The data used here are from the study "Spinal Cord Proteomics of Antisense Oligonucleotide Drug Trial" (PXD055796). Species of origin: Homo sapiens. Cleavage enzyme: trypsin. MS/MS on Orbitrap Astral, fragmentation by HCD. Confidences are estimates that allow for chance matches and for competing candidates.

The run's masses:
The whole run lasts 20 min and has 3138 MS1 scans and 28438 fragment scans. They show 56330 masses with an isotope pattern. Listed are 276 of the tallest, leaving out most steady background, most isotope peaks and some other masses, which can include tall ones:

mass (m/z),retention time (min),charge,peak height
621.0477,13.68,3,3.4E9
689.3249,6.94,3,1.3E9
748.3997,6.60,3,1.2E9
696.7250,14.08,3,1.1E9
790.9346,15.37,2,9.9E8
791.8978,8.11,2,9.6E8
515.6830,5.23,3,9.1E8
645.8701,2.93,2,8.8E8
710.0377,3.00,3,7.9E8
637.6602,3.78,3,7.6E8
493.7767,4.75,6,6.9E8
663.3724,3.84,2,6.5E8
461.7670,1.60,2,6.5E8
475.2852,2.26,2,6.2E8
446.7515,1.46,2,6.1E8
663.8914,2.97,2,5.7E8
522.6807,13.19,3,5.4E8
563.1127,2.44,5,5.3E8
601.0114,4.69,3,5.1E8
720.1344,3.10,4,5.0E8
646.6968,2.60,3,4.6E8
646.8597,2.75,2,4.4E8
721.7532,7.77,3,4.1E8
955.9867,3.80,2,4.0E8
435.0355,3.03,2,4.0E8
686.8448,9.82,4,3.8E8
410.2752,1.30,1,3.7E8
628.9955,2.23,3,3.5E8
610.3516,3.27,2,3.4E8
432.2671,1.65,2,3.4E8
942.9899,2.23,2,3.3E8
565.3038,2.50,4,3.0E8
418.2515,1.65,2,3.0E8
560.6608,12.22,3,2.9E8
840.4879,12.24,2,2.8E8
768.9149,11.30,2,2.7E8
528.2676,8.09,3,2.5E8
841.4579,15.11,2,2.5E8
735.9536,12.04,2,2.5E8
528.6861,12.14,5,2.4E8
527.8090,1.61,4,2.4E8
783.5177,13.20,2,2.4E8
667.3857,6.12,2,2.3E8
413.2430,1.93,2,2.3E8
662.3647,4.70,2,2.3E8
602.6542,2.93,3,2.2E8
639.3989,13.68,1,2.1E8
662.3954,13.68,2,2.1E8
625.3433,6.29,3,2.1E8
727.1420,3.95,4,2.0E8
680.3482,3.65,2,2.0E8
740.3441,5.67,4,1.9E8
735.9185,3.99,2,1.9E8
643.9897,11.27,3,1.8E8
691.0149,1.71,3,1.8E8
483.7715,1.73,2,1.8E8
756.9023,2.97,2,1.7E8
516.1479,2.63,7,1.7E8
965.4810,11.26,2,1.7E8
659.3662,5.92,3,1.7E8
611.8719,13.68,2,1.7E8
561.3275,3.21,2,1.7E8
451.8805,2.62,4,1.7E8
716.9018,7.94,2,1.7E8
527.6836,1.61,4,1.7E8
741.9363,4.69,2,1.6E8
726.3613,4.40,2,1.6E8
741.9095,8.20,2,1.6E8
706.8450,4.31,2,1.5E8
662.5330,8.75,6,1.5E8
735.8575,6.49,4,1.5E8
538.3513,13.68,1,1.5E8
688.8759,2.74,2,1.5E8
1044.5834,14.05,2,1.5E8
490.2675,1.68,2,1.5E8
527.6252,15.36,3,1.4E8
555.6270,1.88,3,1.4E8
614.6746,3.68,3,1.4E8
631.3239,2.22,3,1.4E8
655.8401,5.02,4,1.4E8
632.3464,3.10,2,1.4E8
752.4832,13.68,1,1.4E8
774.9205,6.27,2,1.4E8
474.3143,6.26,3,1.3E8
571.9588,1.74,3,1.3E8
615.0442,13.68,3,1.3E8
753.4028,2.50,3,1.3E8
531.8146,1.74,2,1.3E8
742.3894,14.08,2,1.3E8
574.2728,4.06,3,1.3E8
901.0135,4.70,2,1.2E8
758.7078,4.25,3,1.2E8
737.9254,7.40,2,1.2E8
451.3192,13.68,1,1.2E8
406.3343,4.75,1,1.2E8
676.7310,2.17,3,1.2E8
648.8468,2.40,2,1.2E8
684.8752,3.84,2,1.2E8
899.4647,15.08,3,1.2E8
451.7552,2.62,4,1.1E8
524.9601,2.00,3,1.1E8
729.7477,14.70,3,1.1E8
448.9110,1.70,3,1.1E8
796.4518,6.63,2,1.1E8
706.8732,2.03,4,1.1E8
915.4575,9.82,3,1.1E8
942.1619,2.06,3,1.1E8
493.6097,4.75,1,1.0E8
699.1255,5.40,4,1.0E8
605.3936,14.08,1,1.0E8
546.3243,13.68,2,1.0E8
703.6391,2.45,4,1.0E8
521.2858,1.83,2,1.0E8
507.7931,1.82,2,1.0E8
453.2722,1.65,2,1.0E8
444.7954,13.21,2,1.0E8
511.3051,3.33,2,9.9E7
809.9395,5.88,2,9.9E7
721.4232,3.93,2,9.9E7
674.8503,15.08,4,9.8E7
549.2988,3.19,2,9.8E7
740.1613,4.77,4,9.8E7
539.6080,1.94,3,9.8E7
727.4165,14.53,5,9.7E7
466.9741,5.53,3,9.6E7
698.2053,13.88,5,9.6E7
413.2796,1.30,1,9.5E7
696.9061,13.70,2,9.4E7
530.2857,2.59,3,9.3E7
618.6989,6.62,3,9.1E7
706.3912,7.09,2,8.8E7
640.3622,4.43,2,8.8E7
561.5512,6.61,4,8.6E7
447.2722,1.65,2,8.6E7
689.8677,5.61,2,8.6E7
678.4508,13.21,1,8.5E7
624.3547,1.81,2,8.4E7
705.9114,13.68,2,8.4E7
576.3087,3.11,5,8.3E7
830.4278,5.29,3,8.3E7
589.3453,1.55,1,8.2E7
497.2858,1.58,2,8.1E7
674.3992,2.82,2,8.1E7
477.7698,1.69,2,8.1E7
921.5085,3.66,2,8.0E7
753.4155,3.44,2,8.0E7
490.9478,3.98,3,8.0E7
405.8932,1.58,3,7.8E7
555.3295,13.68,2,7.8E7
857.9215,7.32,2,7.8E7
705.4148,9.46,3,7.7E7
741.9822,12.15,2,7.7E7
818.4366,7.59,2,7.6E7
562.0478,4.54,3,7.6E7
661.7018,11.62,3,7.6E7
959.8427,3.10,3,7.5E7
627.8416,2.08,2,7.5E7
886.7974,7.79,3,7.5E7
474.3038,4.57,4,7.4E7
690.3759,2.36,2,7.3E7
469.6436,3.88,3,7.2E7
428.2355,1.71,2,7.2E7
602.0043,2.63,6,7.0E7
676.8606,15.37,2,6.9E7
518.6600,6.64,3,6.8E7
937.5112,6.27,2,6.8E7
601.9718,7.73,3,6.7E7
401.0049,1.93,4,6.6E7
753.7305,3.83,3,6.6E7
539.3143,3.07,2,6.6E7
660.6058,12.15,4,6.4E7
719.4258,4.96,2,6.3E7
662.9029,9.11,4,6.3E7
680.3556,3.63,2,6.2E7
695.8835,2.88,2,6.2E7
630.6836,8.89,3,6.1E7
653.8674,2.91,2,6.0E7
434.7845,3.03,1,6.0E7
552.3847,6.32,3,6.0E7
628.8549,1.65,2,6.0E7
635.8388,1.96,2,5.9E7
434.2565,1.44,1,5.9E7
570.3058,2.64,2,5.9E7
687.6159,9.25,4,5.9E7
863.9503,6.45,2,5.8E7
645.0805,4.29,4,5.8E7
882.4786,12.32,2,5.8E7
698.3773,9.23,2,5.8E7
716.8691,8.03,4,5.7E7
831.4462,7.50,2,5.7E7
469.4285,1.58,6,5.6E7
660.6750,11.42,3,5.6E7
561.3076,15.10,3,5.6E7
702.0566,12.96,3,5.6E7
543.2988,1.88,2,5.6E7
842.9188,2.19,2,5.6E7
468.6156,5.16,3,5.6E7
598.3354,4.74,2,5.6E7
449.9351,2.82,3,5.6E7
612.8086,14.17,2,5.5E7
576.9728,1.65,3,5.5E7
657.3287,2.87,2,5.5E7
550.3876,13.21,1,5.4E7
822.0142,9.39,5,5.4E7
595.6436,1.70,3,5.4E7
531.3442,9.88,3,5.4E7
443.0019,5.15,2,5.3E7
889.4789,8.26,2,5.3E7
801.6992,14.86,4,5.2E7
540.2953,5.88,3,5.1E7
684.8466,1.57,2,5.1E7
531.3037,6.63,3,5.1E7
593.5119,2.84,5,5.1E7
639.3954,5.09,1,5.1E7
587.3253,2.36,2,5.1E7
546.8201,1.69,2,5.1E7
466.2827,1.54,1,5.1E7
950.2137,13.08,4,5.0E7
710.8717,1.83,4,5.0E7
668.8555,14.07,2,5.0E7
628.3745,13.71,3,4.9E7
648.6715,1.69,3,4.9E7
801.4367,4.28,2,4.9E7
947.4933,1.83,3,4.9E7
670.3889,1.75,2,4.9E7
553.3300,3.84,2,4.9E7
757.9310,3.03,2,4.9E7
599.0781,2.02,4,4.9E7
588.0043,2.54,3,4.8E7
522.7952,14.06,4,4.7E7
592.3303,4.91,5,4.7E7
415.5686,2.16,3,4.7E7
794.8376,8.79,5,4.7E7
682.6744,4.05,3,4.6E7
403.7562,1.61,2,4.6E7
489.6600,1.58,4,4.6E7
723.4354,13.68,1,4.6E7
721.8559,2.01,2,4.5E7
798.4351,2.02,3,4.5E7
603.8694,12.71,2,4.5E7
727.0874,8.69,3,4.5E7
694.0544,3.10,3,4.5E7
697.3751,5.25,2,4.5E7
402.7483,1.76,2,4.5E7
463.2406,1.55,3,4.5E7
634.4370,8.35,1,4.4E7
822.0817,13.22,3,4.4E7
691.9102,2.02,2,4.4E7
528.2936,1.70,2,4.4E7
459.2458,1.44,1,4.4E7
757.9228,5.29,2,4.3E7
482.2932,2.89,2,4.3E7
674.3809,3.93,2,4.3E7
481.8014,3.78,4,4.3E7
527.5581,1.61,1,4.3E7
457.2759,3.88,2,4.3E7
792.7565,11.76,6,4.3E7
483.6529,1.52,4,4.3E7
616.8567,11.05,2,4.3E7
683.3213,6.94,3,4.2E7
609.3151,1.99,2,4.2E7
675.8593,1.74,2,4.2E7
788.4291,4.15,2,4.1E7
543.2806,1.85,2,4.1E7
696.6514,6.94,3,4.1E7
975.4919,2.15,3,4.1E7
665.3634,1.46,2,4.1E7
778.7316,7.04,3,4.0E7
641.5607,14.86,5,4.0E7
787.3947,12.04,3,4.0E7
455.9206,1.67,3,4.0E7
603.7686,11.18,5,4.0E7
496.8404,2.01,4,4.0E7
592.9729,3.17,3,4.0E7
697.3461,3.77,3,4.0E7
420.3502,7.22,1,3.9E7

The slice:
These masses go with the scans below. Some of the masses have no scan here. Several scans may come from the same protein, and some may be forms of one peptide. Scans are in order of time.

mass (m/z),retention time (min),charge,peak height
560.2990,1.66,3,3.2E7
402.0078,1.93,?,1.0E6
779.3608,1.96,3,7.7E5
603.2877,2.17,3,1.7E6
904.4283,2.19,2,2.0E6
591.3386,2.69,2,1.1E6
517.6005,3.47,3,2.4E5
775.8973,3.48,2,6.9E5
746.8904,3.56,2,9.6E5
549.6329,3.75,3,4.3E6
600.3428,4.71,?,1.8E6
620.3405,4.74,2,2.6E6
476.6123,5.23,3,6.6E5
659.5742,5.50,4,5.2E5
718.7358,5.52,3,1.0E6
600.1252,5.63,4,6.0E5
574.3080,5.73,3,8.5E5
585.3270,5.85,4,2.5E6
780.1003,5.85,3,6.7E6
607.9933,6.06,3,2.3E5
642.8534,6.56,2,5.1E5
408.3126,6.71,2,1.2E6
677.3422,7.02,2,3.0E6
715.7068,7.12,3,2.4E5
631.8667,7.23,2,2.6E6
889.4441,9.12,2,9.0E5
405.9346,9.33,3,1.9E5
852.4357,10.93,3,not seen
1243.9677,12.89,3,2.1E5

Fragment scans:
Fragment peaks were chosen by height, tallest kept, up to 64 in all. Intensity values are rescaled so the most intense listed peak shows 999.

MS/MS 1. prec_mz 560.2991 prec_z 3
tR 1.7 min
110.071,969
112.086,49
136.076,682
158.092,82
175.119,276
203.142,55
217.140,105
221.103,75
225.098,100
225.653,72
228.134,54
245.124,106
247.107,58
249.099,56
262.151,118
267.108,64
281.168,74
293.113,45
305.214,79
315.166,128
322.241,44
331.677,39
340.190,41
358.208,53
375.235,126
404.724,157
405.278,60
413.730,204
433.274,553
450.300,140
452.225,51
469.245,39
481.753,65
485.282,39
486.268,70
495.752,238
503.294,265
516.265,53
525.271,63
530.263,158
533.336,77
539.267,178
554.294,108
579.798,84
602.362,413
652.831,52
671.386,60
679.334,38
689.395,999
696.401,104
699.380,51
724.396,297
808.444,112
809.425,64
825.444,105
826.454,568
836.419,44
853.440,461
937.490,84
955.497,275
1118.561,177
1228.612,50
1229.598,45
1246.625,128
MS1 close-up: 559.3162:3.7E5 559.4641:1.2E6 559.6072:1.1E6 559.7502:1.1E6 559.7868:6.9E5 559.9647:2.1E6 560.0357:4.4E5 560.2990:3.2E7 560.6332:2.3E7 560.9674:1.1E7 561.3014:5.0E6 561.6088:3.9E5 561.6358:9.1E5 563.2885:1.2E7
ID: [+304.2071]-QQYEHSVQISR
Conf.: 0.99
From: SEC14-like protein 2 (SEC14L2, O76054)
Peak labels: 175.12 y(1), 262.15 y(2), 375.24 y(3), 503.29 y(4), 602.36 y(5), 689.40 y(6), 826.45 y(7), 413.73 y(7) 2+, 955.50 y(8), 1118.56 y(9), 1246.63 y(10), 433.27 b(1), 724.40 b(3), 853.44 b(4), 495.75 b(5) 2+, 539.27 b(6) 2+, 652.83 b(8) 2+, 158.09 y(1)-NH3, 245.12 y(2)-NH3, 358.21 y(3)-NH3, 485.28 y(4)-H2O, 486.27 y(4)-NH3, 671.39 y(6)-H2O, 808.44 y(7)-H2O, 809.43 y(7)-NH3, 404.72 y(7)-H2O 2+, 937.49 y(8)-H2O, 469.25 y(8)-H2O 2+, 1228.61 y(10)-H2O, 1229.60 y(10)-NH3, 836.42 b(4)-NH3, 530.26 b(6)-H2O 2+, 579.80 b(7)-H2O 2+, 405.28 a(1), 533.34 a(2), 696.40 a(3), 825.44 a(4), 554.29 prec-H2O 3+, 225.10 int(HS), 228.13 int(VQ), 249.10 int(EH-H2O), 267.11 int(EH), 293.11 int(YE), 315.17 int(SVQ), 452.23 int(HSVQ), 110.07 imm H, 112.09 imm R-NH3, 136.08 imm Y, 305.21 intact tag

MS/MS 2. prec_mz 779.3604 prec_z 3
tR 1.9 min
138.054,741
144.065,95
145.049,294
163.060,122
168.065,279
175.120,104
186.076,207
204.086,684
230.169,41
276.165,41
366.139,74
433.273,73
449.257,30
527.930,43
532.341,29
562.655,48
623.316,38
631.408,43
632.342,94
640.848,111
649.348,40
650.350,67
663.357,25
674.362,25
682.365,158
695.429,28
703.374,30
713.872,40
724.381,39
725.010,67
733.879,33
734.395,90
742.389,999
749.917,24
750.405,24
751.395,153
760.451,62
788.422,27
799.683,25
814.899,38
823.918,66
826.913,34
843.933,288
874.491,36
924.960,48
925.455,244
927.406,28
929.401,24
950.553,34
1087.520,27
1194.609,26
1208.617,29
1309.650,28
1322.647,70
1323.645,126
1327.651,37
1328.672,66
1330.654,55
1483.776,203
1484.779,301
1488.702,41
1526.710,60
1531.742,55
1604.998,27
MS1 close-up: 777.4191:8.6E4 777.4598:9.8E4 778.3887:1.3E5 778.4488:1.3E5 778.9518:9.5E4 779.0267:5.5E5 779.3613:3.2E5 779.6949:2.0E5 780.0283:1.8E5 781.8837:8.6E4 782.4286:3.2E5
ID: [+304.2071]-QVVEN[+1054.3700]MTR as its M+1 isotope
Conf.: 0.90
From: Lysosomal alpha-glucosidase (GAA, P10253)
Peak labels: 175.12 y(1), 276.17 y(2), 433.27 b(1), 532.34 b(2), 631.41 b(3), 760.45 b(4), 874.49 b(5), 138.05 HexNAc fragment oxonium, 144.07 HexNAc fragment oxonium, 168.07 HexNAc-2H2O oxonium, 186.08 HexNAc-H2O oxonium, 204.09 HexNAc oxonium, 366.14 HexHexNAc oxonium, 640.85 Y0 2+, 725.01 Y5 3+, 742.39 Y1 2+, 843.93 Y2 2+, 924.96 Y3 2+, 1483.78 Y1, 925.46 Y3 2+ isotope, 1484.78 Y1 isotope

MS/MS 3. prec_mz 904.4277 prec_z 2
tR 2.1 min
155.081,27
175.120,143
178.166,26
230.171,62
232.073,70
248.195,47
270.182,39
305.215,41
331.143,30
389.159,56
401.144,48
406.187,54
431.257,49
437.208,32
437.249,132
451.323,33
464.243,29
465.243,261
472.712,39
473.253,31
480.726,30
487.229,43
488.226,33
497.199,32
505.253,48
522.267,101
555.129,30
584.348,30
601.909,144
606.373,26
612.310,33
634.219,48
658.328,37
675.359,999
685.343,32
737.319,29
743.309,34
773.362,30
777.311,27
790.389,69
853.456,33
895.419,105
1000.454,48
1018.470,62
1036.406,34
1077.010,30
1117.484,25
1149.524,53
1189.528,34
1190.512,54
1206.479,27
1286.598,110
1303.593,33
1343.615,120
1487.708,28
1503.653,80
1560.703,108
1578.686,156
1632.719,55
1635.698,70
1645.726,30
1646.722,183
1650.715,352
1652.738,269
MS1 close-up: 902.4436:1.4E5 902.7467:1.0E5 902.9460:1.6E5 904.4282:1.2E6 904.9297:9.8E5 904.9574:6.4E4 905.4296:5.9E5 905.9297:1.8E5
ID: [+304.2071]-C[+57.0215]GPGNNGGDGLVC[+57.0215]AR
Conf.: 0.99
From: NAD(P)H-hydrate epimerase (NAXE, Q8NCW5)
Peak labels: 175.12 y(1), 406.19 y(3), 505.25 y(4), 675.36 y(6), 1189.53 y(12), 1286.60 y(13), 1343.62 y(14), 465.24 b(1), 522.27 b(2), 790.39 b(5), 1018.47 b(8), 1190.51 b(10), 1303.59 b(11), 389.16 y(3)-NH3, 488.23 y(4)-NH3, 658.33 b(4)-H2O, 773.36 b(5)-NH3, 1000.45 b(8)-H2O, 437.25 a(1), 895.42 prec-H2O 2+, 155.08 int(GP), 232.07 int(C[+57.0215]A), 270.18 int(GLV), 331.14 int(VC[+57.0215]A), 305.22 intact tag

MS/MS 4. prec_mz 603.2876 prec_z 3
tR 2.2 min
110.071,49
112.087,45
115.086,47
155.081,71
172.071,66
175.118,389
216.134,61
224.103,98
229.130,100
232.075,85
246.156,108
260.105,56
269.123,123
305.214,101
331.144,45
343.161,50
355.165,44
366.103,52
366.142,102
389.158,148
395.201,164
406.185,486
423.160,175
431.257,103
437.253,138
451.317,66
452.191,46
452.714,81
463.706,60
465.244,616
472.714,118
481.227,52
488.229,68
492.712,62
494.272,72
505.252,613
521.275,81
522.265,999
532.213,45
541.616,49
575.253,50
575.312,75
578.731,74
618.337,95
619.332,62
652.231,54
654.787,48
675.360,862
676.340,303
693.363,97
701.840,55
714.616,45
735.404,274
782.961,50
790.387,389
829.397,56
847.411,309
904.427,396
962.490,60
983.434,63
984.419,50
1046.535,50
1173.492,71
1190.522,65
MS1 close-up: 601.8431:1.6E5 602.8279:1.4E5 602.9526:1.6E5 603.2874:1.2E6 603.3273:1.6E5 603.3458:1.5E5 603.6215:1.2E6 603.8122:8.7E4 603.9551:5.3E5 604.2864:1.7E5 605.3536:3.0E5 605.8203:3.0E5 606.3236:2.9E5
Same neutral mass as scan 3, at another charge and at about the same time. The peaks in common include that scan's b(1), b(2), b(5), b(10), y(1), y(3), y(4) and y(6).
ID: [+304.2071]-C[+57.0215]GPGNNGGDGLVC[+57.0215]AR
Conf.: 0.99
From: NAD(P)H-hydrate epimerase (NAXE, Q8NCW5)
Peak labels: 175.12 y(1), 246.16 y(2), 406.19 y(3), 505.25 y(4), 618.34 y(5), 675.36 y(6), 847.41 y(8), 452.71 y(9) 2+, 465.24 b(1), 522.27 b(2), 676.34 b(4), 790.39 b(5), 904.43 b(6), 1190.52 b(10), 229.13 y(2)-NH3, 389.16 y(3)-NH3, 488.23 y(4)-NH3, 829.40 y(8)-H2O, 1173.49 b(10)-NH3, 437.25 a(1), 494.27 a(2), 155.08 int(GP), 172.07 int(GN), 232.08 int(C[+57.0215]A), 260.11 int(VC[+57.0215]), 269.12 int(PGN), 331.14 int(VC[+57.0215]A), 343.16 int(GDGL), 112.09 imm R-NH3, 305.21 intact tag

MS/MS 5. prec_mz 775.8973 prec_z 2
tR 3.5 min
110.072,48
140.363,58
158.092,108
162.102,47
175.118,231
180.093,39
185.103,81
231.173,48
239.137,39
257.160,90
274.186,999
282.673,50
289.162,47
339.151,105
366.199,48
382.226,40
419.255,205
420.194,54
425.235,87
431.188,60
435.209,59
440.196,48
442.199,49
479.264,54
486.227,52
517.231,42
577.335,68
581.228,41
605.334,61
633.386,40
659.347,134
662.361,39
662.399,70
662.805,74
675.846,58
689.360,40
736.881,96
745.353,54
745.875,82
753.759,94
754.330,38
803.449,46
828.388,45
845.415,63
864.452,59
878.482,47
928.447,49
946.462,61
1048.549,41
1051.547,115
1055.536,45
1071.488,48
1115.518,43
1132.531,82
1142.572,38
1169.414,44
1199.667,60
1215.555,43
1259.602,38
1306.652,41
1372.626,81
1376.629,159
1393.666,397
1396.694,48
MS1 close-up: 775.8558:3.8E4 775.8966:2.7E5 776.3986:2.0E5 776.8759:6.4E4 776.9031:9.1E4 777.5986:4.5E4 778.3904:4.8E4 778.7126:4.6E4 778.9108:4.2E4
ID: [+304.2071]-NWTGEGVNDVR
Conf.: 0.99
From: Drebrin-like protein (DBNL, Q9UJU6)
Peak labels: 175.12 y(1), 274.19 y(2), 659.35 y(6), 845.42 y(8), 946.46 y(9), 1132.53 y(10), 419.26 b(1), 605.33 b(2), 1048.55 b(7), 158.09 y(1)-NH3, 257.16 y(2)-NH3, 486.23 y(4)-NH3, 828.39 y(8)-NH3, 928.45 y(9)-H2O, 1115.52 y(10)-NH3, 689.36 b(3)-NH3, 1259.60 b(9)-H2O, 577.34 a(2)

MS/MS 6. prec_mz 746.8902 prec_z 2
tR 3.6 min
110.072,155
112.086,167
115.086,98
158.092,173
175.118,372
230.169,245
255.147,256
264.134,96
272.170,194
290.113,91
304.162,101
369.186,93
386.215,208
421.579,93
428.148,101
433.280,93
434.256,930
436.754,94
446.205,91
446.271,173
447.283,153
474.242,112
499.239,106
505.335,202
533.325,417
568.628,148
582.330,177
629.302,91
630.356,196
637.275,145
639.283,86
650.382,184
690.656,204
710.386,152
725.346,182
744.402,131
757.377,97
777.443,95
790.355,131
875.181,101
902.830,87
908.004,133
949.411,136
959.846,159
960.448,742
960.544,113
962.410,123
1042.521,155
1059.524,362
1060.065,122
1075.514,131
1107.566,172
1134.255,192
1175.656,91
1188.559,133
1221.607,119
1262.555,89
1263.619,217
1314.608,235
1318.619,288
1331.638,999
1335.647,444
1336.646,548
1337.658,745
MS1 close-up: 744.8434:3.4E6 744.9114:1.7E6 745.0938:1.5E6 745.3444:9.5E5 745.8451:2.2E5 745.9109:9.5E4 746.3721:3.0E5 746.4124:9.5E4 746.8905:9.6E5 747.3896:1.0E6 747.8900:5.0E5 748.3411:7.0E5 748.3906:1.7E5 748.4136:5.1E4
ID: [+304.2071]-EVPFSNENPR
Conf.: 0.99
From: Phosphatidylinositol 3,4,5-trisphosphate 5-phosphatase 1 (INPP5D, Q92835)
Peak labels: 175.12 y(1), 272.17 y(2), 386.22 y(3), 629.30 y(5), 960.45 y(8), 1059.52 y(9), 434.26 b(1), 533.33 b(2), 777.44 b(4), 1107.57 b(7), 1221.61 b(8), 158.09 y(1)-NH3, 255.15 y(2)-NH3, 369.19 y(3)-NH3, 505.34 a(2), 446.21 int(PFSN), 112.09 imm R-NH3

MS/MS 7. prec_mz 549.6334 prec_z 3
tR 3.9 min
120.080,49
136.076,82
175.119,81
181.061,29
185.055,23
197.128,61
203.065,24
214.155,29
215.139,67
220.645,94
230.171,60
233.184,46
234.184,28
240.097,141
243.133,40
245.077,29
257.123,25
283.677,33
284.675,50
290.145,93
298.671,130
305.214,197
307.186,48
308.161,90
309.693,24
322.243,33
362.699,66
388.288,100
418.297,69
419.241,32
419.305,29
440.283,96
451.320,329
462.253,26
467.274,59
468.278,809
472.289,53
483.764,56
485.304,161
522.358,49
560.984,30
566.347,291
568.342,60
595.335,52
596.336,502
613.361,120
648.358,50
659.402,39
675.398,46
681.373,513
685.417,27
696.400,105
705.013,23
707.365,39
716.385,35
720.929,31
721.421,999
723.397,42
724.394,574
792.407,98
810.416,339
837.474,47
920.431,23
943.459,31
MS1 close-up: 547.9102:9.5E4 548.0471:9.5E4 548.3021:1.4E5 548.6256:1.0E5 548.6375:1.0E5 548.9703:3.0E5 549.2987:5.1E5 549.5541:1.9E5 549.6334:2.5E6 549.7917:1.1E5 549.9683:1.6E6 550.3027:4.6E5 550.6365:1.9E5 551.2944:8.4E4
ID: [+304.2071]-YQQLEDDK[+304.2071]
Conf.: 0.99
From: Band 4.1-like protein 3 (EPB41L3, Q9Y2J2)
Peak labels: 451.32 y(1), 566.35 y(2), 283.68 y(2) 2+, 681.37 y(3), 810.42 y(4), 462.25 y(5) 2+, 468.28 b(1), 596.34 b(2), 724.39 b(3), 837.47 b(4), 792.41 y(4)-H2O, 707.37 b(3)-NH3, 440.28 a(1), 568.34 a(2), 696.40 a(3), 215.14 int(LE-CO), 243.13 int(LE), 245.08 int(ED), 257.12 int(QQ), 136.08 imm Y, 305.21 intact tag

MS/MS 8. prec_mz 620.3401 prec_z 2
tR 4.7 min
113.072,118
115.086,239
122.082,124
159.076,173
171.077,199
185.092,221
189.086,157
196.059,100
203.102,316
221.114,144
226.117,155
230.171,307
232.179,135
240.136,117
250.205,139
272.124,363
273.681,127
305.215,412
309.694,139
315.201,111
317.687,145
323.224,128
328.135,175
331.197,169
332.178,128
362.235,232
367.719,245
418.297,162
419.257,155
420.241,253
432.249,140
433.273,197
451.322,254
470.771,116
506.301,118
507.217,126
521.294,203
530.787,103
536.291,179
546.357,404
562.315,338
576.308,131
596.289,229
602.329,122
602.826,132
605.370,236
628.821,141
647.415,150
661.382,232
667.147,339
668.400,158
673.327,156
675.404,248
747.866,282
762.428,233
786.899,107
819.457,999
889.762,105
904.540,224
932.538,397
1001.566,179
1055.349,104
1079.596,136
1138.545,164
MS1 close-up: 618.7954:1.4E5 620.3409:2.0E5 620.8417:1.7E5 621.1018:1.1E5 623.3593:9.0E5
ID: [+304.2071]-QELSGISTT
Conf.: 0.99
From: Ena/VASP-like protein (EVL, Q9UI08)
Peak labels: 221.11 y(2), 433.27 b(1), 562.32 b(2), 675.40 b(3), 762.43 b(4), 819.46 b(5), 932.54 b(6), 203.10 y(2)-H2O, 1001.57 b(7)-H2O, 647.42 a(3), 904.54 a(6), 305.22 intact tag

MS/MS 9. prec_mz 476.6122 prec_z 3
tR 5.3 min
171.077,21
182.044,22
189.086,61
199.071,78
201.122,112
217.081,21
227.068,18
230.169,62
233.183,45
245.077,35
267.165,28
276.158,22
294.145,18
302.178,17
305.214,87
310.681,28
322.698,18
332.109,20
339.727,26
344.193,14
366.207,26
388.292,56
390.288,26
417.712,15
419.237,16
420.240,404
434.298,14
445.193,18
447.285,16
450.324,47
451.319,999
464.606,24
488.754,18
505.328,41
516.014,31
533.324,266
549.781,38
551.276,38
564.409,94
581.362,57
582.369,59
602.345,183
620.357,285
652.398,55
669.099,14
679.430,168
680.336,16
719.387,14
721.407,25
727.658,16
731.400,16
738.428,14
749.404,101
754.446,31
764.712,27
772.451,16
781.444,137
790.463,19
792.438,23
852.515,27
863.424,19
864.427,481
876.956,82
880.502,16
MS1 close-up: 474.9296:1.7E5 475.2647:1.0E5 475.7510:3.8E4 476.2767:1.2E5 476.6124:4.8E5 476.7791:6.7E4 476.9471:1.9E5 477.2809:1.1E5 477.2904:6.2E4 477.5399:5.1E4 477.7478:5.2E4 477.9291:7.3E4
ID: [+304.2071]-DISEDLK[+304.2071]
Conf.: 0.50
Not ruled out: [+304.2071]-DISEDIK[+304.2071] (prob. 0.50)
The sequence fits with Ile and with Leu.
From: V-type proton ATPase subunit H (ATP6V1H, Q9UI12) (or a close relative)
Peak labels (best match): 451.32 y(1), 564.41 y(2), 679.43 y(3), 420.24 b(1), 533.32 b(2), 620.36 b(3), 749.40 b(4), 864.43 b(5), 790.46 y(4)-H2O, 602.35 b(3)-H2O, 505.33 a(2), 721.41 a(4), 189.09 int(SE-CO), 199.07 int(SE-H2O), 201.12 int(IS), 217.08 int(SE), 227.07 int(ED-H2O), 245.08 int(ED), 332.11 int(SED), 445.19 int(ISED), 305.21 intact tag

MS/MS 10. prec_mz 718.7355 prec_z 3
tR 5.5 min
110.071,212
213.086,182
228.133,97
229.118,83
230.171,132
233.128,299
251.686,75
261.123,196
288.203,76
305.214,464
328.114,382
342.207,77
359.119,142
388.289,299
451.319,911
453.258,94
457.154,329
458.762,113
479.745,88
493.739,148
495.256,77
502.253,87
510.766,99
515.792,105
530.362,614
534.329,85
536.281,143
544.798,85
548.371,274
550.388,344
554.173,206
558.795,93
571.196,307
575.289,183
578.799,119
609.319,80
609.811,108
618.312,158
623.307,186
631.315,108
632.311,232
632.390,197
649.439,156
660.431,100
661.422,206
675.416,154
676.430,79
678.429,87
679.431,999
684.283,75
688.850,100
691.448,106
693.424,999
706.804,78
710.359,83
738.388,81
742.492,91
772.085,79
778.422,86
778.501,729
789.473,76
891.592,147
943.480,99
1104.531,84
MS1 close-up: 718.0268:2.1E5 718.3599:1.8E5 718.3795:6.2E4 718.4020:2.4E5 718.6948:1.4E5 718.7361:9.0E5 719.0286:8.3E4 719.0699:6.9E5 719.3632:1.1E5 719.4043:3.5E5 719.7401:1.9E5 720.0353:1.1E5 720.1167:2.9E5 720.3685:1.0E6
ID: K[+304.2071]PYPDDENLVEVK[+304.2071]
Conf.: 0.98
From: Puromycin-sensitive aminopeptidase (NPEPPS, P55786) (or a close relative)
Peak labels: 451.32 y(1), 550.39 y(2), 679.43 y(3), 778.50 y(4), 530.36 b(2), 693.42 b(3), 453.26 b(5) 2+, 510.77 b(6) 2+, 575.29 b(7) 2+, 632.31 b(8) 2+, 688.85 b(9) 2+, 738.39 b(10) 2+, 661.42 y(3)-H2O, 675.42 b(3)-H2O, 502.25 b(6)-NH3 2+, 623.31 b(8)-H2O 2+, 213.09 int(PD), 228.13 int(NL), 229.12 int(VE), 233.13 int(PY-CO), 261.12 int(PY), 328.11 int(PDD), 359.12 int(DEN), 457.15 int(PDDE), 571.20 int(PDDEN), 684.28 int(PDDENL), 305.21 intact tag

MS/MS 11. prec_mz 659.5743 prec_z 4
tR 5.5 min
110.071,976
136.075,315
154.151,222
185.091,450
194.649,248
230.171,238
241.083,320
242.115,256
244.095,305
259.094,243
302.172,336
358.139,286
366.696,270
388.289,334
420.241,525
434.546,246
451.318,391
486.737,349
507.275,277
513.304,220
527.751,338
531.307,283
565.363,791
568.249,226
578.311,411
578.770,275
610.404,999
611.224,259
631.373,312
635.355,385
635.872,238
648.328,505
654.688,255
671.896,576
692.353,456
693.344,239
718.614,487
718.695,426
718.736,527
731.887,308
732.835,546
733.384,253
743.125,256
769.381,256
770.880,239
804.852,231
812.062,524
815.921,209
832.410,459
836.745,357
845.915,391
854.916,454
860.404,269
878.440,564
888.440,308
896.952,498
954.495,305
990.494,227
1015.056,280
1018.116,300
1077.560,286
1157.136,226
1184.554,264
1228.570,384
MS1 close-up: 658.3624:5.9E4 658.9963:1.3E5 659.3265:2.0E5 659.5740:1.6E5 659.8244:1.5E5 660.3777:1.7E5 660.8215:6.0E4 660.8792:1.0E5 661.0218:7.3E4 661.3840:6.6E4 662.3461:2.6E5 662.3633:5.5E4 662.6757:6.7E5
ID: [+304.2071]-SDAN[+0.9840]RASSGGGGGGLMEEMNK[+304.2071] as its M+1 isotope
Conf.: 0.55
From: Ena/VASP-like protein (EVL, Q9UI08), if the peptide is right
Peak labels: 451.32 y(1), 565.36 y(2), 954.50 y(5), 770.88 y(13) 2+, 507.28 b(2), 578.31 b(3), 693.34 b(4), 648.33 y(9)-NH3 2+, 832.41 b(5)-NH3, 990.49 b(7)-NH3

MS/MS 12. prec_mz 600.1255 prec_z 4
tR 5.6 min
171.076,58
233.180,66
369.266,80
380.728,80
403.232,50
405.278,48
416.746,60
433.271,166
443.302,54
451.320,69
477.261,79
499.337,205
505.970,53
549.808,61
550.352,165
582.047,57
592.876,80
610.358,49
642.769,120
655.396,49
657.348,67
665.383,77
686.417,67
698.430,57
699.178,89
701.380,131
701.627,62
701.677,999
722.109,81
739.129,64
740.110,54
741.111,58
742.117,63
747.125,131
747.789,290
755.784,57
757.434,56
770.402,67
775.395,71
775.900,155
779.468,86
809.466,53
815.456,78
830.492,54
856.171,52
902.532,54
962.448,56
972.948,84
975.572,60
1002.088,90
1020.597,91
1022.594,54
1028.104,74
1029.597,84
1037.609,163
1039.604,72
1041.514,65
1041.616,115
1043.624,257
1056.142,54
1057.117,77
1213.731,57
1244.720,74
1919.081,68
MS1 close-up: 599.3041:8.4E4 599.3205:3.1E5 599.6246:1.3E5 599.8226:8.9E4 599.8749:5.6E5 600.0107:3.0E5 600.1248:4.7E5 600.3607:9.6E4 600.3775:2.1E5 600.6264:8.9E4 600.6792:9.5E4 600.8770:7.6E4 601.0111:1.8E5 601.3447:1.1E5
ID: [+304.2071]-K[+304.2071]FIWNSEK[+304.2071]K[+304.2071] as its M+1 isotope
Conf.: 0.85
From: Sodium/potassium-transporting ATPase subunit beta-1 (ATP1B1, P05026)
Peak labels: 451.32 y(1), 550.35 y(4) 2+, 1213.73 y(5), 830.49 y(8) 2+, 369.27 b(1) 2+, 499.34 b(3) 2+, 757.43 b(7) 2+

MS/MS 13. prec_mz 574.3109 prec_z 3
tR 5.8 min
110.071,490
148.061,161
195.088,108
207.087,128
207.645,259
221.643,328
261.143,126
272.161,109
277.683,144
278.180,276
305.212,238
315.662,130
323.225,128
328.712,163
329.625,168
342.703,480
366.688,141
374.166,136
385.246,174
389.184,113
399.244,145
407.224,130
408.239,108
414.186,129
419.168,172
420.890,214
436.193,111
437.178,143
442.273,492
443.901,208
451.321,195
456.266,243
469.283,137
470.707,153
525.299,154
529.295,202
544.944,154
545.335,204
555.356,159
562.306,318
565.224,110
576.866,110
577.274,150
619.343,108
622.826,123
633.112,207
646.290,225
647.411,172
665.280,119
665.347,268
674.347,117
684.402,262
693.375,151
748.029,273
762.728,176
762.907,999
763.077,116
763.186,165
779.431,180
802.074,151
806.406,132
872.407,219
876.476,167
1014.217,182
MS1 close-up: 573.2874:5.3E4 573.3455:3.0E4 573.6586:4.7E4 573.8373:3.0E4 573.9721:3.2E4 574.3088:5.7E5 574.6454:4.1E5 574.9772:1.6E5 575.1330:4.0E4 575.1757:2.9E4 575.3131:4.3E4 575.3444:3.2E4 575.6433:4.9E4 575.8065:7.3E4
ID: [+304.2071]-HLEINPDHSIIE
Conf.: 0.99
From: Heat shock protein HSP 90-alpha (HSP90AA1, P07900)
Peak labels: 148.06 y(1), 261.14 y(2), 442.27 b(1), 221.64 b(1) 2+, 555.36 b(2), 278.18 b(2) 2+, 684.40 b(3), 342.70 b(3) 2+, 399.24 b(4) 2+, 456.27 b(5) 2+, 562.31 b(7) 2+, 674.35 b(9) 2+, 665.35 b(9)-H2O 2+, 437.18 int(PDHS), 110.07 imm H, 305.21 intact tag

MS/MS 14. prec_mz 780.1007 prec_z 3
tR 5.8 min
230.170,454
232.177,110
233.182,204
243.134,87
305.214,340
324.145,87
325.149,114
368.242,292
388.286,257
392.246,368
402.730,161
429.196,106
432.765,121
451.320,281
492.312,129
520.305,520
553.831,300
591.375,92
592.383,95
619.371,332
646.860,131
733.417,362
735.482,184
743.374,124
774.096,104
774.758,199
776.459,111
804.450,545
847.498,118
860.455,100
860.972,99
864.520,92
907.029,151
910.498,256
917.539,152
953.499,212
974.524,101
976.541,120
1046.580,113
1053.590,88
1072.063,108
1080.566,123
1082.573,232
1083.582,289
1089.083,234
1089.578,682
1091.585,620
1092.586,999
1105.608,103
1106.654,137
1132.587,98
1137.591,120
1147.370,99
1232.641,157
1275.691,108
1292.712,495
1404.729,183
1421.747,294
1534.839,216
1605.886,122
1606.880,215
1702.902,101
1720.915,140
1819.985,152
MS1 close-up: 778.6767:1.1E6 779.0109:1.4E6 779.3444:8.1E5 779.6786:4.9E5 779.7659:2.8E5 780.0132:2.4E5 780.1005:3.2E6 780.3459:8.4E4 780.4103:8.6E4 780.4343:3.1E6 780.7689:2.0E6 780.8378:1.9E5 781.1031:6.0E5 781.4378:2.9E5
ID: [+304.2071]-SQVNALEGELEEQRK[+304.2071]
Conf.: 0.99
From: Huntingtin-interacting protein 1-related protein (HIP1R, O75146)
Peak labels: 451.32 y(1), 735.48 y(3), 368.24 y(3) 2+, 864.52 y(4), 432.77 y(4) 2+, 1106.65 y(6), 553.83 y(6) 2+, 1292.71 y(8), 646.86 y(8) 2+, 1421.75 y(9), 1534.84 y(10), 1605.89 y(11), 860.46 y(12) 2+, 392.25 b(1), 520.31 b(2), 619.37 b(3), 733.42 b(4), 804.45 b(5), 917.54 b(6), 1046.58 b(7), 1232.64 b(9), 847.50 y(4)-NH3, 976.54 y(5)-NH3, 1275.69 y(8)-NH3, 1404.73 y(9)-NH3, 1702.90 y(12)-NH3, 492.31 a(2), 591.38 a(3), 776.46 a(5), 774.10 prec-H2O 3+, 243.13 int(LE), 429.20 int(LEGE), 305.21 intact tag, 1606.88 y(11) isotope

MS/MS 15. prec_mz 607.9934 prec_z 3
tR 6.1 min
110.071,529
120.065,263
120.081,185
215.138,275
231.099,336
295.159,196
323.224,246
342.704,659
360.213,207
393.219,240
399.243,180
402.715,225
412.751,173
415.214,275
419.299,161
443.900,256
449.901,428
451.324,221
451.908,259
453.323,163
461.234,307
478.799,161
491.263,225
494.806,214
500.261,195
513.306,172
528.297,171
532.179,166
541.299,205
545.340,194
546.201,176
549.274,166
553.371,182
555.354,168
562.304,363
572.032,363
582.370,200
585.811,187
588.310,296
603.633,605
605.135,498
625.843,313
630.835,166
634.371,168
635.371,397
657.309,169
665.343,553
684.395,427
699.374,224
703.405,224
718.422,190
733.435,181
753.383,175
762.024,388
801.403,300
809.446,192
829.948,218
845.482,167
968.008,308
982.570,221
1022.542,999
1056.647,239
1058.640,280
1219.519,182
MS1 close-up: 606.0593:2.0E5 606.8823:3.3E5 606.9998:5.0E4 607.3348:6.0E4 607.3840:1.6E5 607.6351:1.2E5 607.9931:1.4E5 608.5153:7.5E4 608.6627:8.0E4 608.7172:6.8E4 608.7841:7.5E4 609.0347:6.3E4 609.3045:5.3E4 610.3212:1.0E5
Relative to scan 13, the neutral mass is about 101.05 Da heavier. The peaks in common include that scan's b(2), b(3), b(3) 2+ and b(4) 2+.
ID: [+304.2071]-HLEINPDHSIIET
Conf.: 0.95
From: Heat shock protein HSP 90-alpha (HSP90AA1, P07900)
Peak labels: 120.07 y(1), 562.30 y(5), 555.35 b(2), 684.40 b(3), 342.70 b(3) 2+, 399.24 b(4) 2+, 630.84 b(8) 2+, 231.10 y(2)-H2O, 665.34 b(9)-H2O 2+, 110.07 imm H

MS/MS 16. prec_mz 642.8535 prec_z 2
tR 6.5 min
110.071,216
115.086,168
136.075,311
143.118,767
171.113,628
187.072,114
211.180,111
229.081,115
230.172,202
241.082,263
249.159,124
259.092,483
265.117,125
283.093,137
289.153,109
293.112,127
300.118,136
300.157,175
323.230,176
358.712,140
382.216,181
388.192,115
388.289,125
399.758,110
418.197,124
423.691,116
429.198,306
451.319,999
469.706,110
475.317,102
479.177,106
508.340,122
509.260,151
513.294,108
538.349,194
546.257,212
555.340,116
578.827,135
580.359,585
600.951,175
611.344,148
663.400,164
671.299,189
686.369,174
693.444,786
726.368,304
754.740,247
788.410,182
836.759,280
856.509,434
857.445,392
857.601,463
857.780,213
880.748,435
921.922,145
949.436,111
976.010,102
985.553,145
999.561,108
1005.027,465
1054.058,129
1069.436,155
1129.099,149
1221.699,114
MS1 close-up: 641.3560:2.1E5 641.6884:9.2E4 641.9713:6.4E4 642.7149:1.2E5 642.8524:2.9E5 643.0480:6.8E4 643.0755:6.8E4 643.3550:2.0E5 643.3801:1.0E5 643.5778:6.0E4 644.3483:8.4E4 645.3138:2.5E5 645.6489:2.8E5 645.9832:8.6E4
ID: GLEEYLEK[+304.2071]
Conf.: 0.99
From: Sorting nexin-27 (SNX27, Q96L92)
Peak labels: 451.32 y(1), 580.36 y(2), 693.44 y(3), 856.51 y(4), 985.55 y(5), 171.11 b(2), 300.16 b(3), 429.20 b(4), 143.12 a(2), 136.08 imm Y

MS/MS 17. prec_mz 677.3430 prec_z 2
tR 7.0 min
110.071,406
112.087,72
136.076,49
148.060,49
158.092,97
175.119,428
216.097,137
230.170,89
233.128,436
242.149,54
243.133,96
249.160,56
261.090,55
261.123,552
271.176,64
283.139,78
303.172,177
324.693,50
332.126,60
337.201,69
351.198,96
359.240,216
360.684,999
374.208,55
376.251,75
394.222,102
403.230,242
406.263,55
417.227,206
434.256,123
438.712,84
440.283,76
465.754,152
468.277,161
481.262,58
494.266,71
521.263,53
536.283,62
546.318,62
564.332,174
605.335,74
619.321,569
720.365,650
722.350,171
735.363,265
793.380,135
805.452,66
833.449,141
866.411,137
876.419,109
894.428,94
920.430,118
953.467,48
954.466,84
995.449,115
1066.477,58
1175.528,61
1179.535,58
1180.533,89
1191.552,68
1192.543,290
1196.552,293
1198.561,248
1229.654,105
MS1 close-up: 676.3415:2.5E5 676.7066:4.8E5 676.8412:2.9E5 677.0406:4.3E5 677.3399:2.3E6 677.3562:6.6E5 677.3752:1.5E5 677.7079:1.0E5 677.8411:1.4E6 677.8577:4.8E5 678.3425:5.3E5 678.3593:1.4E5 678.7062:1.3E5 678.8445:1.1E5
ID: [+304.2071]-EWDMEALR
Conf.: 0.99
From: Cytoskeleton-associated protein 4 (CKAP4, Q07065)
Peak labels: 175.12 y(1), 359.24 y(3), 619.32 y(5), 920.43 y(7), 434.26 b(1), 735.36 b(3), 866.41 b(4), 995.45 b(5), 1066.48 b(6), 158.09 y(1)-NH3, 271.18 y(2)-NH3, 406.26 a(1), 332.13 int(MEA), 112.09 imm R-NH3

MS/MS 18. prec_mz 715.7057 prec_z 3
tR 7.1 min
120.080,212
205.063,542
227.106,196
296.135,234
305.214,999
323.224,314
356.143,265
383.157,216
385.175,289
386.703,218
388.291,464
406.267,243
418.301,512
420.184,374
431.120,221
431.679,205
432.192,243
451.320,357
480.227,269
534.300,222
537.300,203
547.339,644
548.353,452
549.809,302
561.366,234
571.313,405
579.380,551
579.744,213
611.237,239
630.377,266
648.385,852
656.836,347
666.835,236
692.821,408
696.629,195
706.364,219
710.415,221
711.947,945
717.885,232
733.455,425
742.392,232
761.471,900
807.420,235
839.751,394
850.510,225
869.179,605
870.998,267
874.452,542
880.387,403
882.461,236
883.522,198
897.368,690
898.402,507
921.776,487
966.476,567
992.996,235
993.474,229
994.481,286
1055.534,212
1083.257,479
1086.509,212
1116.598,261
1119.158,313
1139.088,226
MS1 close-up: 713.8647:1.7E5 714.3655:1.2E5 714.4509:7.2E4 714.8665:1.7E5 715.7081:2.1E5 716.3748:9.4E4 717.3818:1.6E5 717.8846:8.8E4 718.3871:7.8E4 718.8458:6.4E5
ID: [+304.2071]-LETLPEEM[+15.9949]GDMQK[+304.2071]
Conf.: 0.99
From: Erbin (ERBIN, Q96RT1)
Peak labels: 451.32 y(1), 579.38 y(2), 710.42 y(3), 882.46 y(5), 692.82 y(9) 2+, 418.30 b(1), 547.34 b(2), 648.39 b(3), 761.47 b(4), 1116.60 b(7), 561.37 y(2)-H2O, 807.42 y(4)-H2O, 630.38 b(3)-H2O, 356.14 int(PEE), 305.21 intact tag

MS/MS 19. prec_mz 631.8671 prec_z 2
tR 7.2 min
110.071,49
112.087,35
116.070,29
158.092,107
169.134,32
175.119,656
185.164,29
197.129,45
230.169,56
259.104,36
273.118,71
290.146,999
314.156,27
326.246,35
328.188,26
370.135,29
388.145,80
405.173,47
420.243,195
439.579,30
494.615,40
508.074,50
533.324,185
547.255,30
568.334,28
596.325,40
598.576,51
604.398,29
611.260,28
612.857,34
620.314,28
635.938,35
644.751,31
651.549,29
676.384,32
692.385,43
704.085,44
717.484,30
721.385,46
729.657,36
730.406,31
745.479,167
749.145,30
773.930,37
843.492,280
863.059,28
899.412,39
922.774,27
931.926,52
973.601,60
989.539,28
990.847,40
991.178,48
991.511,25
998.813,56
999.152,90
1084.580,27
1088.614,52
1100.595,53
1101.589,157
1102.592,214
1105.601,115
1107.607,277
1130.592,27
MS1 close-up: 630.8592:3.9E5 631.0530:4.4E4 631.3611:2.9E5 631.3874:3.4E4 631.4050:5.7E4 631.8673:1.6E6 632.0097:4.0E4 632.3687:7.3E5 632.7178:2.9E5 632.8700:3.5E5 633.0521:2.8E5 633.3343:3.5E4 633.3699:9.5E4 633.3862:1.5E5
ID: [+304.2071]-DLVIIDDR
Conf.: 0.99
From: Polyphosphoinositide phosphatase (FIG4, Q92562)
Peak labels: 175.12 y(1), 290.15 y(2), 405.17 y(3), 730.41 y(6), 843.49 y(7), 420.24 b(1), 533.32 b(2), 745.48 b(4), 1088.61 b(7), 158.09 y(1)-NH3, 273.12 y(2)-NH3, 388.15 y(3)-NH3, 604.40 a(3), 717.48 a(4), 326.25 int(LVI), 112.09 imm R-NH3

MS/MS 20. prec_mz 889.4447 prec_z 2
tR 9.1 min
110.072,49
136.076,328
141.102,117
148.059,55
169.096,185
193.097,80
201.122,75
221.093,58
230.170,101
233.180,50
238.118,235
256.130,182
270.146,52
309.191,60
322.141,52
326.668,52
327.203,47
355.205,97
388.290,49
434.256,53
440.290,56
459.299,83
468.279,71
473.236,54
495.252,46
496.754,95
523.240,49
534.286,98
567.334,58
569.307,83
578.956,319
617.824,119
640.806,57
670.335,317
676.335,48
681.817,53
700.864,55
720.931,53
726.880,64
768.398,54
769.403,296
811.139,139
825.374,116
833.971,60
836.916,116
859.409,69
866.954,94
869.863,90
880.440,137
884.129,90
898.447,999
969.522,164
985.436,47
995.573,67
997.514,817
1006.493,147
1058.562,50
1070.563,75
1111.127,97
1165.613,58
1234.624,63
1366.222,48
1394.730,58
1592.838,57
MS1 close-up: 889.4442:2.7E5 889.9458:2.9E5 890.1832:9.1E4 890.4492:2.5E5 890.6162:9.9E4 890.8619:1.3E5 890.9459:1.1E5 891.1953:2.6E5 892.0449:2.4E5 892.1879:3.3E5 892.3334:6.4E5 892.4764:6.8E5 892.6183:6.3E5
ID: [+304.2071]-YSDVEVPASVTGYS
Conf.: 0.80
From: Alpha-adducin (ADD1, P35611), if the peptide is right
Peak labels: 880.44 y(9), 468.28 b(1), 670.34 b(3), 769.40 b(4), 898.45 b(5), 997.51 b(6), 1165.61 b(8), 1234.62 b(9)-H2O, 969.52 a(6), 141.10 int(PA-CO), 169.10 int(PA), 193.10 int(GY-CO), 201.12 int(VT), 221.09 int(GY), 238.12 int(PAS-H2O), 256.13 int(PAS), 322.14 int(TGY), 136.08 imm Y

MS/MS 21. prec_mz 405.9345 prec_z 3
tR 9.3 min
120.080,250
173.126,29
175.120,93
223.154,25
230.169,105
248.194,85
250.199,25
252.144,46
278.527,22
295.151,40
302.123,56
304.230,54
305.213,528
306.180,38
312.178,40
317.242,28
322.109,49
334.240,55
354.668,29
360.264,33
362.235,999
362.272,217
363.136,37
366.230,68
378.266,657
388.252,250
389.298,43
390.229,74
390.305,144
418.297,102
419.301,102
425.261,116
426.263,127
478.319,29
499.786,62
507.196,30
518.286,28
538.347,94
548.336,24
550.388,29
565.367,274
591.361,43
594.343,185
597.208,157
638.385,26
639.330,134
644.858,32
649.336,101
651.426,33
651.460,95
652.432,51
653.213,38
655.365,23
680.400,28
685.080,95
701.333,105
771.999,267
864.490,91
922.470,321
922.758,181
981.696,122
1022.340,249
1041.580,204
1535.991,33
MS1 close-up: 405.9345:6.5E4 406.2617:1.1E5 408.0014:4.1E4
ID: [+304.2071]-LFILIHR
Conf.: 0.99
From: Lysosomal-trafficking regulator (LYST, Q99698)
Peak labels: 175.12 y(1), 312.18 y(2), 425.26 y(3), 538.35 y(4), 651.43 y(5), 418.30 b(1), 565.37 b(2), 295.15 y(2)-NH3, 390.31 a(1), 120.08 imm F, 305.21 intact tag

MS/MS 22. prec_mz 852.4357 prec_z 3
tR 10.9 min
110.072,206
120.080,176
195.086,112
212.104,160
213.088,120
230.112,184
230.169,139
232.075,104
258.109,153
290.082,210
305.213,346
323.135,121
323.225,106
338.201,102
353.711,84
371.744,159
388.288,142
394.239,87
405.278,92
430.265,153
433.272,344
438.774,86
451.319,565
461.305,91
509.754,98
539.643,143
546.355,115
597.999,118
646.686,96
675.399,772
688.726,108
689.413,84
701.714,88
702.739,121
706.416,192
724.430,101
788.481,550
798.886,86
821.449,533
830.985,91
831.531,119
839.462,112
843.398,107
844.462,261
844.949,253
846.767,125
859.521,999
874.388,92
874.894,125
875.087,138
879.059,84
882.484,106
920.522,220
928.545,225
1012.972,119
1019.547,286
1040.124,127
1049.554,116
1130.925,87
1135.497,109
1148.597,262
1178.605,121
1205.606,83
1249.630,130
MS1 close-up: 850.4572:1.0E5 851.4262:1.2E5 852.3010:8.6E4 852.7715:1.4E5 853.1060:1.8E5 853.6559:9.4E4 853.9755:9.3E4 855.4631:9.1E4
ID: no confident match

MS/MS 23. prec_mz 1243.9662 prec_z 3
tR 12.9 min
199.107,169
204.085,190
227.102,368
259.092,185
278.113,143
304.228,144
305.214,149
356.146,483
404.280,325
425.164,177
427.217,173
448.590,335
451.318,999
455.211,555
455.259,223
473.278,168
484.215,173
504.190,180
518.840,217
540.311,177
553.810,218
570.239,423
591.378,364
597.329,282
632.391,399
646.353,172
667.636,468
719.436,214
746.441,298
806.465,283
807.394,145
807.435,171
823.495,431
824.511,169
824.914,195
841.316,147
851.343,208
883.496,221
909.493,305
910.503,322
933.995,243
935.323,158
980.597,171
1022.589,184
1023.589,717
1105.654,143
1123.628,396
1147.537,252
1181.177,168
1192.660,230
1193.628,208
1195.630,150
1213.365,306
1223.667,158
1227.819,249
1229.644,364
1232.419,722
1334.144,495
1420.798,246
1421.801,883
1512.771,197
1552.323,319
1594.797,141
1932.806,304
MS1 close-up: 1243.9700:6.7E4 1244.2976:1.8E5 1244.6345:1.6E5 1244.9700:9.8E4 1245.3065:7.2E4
ID: [+304.2071]-VLDNYLTSPLPEEVDETSAEDEGVSQR[+0.9840]K[+304.2071]
Conf.: 0.40
From: Chloride intracellular channel protein 1 (CLIC1, O00299), if the peptide is right
Peak labels: 451.32 y(1), 823.50 y(4), 1223.67 y(8), 404.28 b(1), 632.39 b(3), 746.44 b(4), 909.49 b(5), 1022.59 b(6), 1123.63 b(7), 1420.80 b(10), 591.38 y(2)-NH3, 719.44 y(3)-NH3, 806.47 y(4)-NH3, 1594.80 y(12)-NH3, 1192.66 b(8)-H2O, 1193.63 b(8)-NH3, 356.15 int(PEE), 455.21 int(PEEV), 570.24 int(PEEVD), 305.21 intact tag, 910.50 b(5) isotope

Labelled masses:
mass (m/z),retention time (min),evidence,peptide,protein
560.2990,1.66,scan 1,[+304.2071]-QQYEHSVQISR,SEC14L2
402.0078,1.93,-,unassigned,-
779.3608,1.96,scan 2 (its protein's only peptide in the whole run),[+304.2071]-QVVEN[+1054.3700]MTR as its M+1 isotope,GAA (rests on one peptide)
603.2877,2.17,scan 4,[+304.2071]-C[+57.0215]GPGNNGGDGLVC[+57.0215]AR,NAXE
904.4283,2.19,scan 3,[+304.2071]-C[+57.0215]GPGNNGGDGLVC[+57.0215]AR,NAXE
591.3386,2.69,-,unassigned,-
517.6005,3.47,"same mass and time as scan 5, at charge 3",[+304.2071]-NWTGEGVNDVR,DBNL
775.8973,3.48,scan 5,[+304.2071]-NWTGEGVNDVR,DBNL
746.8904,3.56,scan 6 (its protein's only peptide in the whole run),[+304.2071]-EVPFSNENPR,INPP5D (rests on one peptide)
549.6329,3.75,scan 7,[+304.2071]-YQQLEDDK[+304.2071],EPB41L3
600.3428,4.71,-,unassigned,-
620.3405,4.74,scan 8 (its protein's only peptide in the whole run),[+304.2071]-QELSGISTT,EVL (rests on one peptide)
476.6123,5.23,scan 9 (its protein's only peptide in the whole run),[+304.2071]-DISEDLK[+304.2071] (I or L uncertain),ATP6V1H (or a close relative) (rests on one peptide)
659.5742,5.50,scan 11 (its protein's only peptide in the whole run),[+304.2071]-SDAN[+0.9840]RASSGGGGGGLMEEMNK[+304.2071] as its M+1 isotope (uncertain),"EVL, if the peptide is right (rests on one peptide)"
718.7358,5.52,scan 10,K[+304.2071]PYPDDENLVEVK[+304.2071],NPEPPS (or a close relative)
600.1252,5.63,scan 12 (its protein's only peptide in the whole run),[+304.2071]-K[+304.2071]FIWNSEK[+304.2071]K[+304.2071] as its M+1 isotope,ATP1B1 (rests on one peptide)
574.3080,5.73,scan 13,[+304.2071]-HLEINPDHSIIE,HSP90AA1
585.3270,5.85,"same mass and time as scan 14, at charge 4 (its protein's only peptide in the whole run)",[+304.2071]-SQVNALEGELEEQRK[+304.2071],HIP1R (rests on one peptide)
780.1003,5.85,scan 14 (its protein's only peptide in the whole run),[+304.2071]-SQVNALEGELEEQRK[+304.2071],HIP1R (rests on one peptide)
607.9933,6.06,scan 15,[+304.2071]-HLEINPDHSIIET,HSP90AA1
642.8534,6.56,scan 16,GLEEYLEK[+304.2071],SNX27
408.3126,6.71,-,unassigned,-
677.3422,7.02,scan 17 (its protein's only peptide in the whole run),[+304.2071]-EWDMEALR,CKAP4 (rests on one peptide)
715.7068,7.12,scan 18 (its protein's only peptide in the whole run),[+304.2071]-LETLPEEM[+15.9949]GDMQK[+304.2071],ERBIN (rests on one peptide)
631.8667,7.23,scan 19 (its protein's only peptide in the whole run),[+304.2071]-DLVIIDDR,FIG4 (rests on one peptide)
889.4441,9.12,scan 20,[+304.2071]-YSDVEVPASVTGYS (uncertain),"ADD1, if the peptide is right"
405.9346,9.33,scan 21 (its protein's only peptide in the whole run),[+304.2071]-LFILIHR,LYST (rests on one peptide)
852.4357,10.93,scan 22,unassigned,-
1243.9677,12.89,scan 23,[+304.2071]-VLDNYLTSPLPEEVDETSAEDEGVSQR[+0.9840]K[+304.2071] (only a guess),"CLIC1, if the peptide is right"

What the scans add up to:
- Scans 13 and 15: 2 peptides of Heat shock protein HSP 90-alpha (HSP90AA1, P07900). These scans cover residues 633-645 of its 732 residues.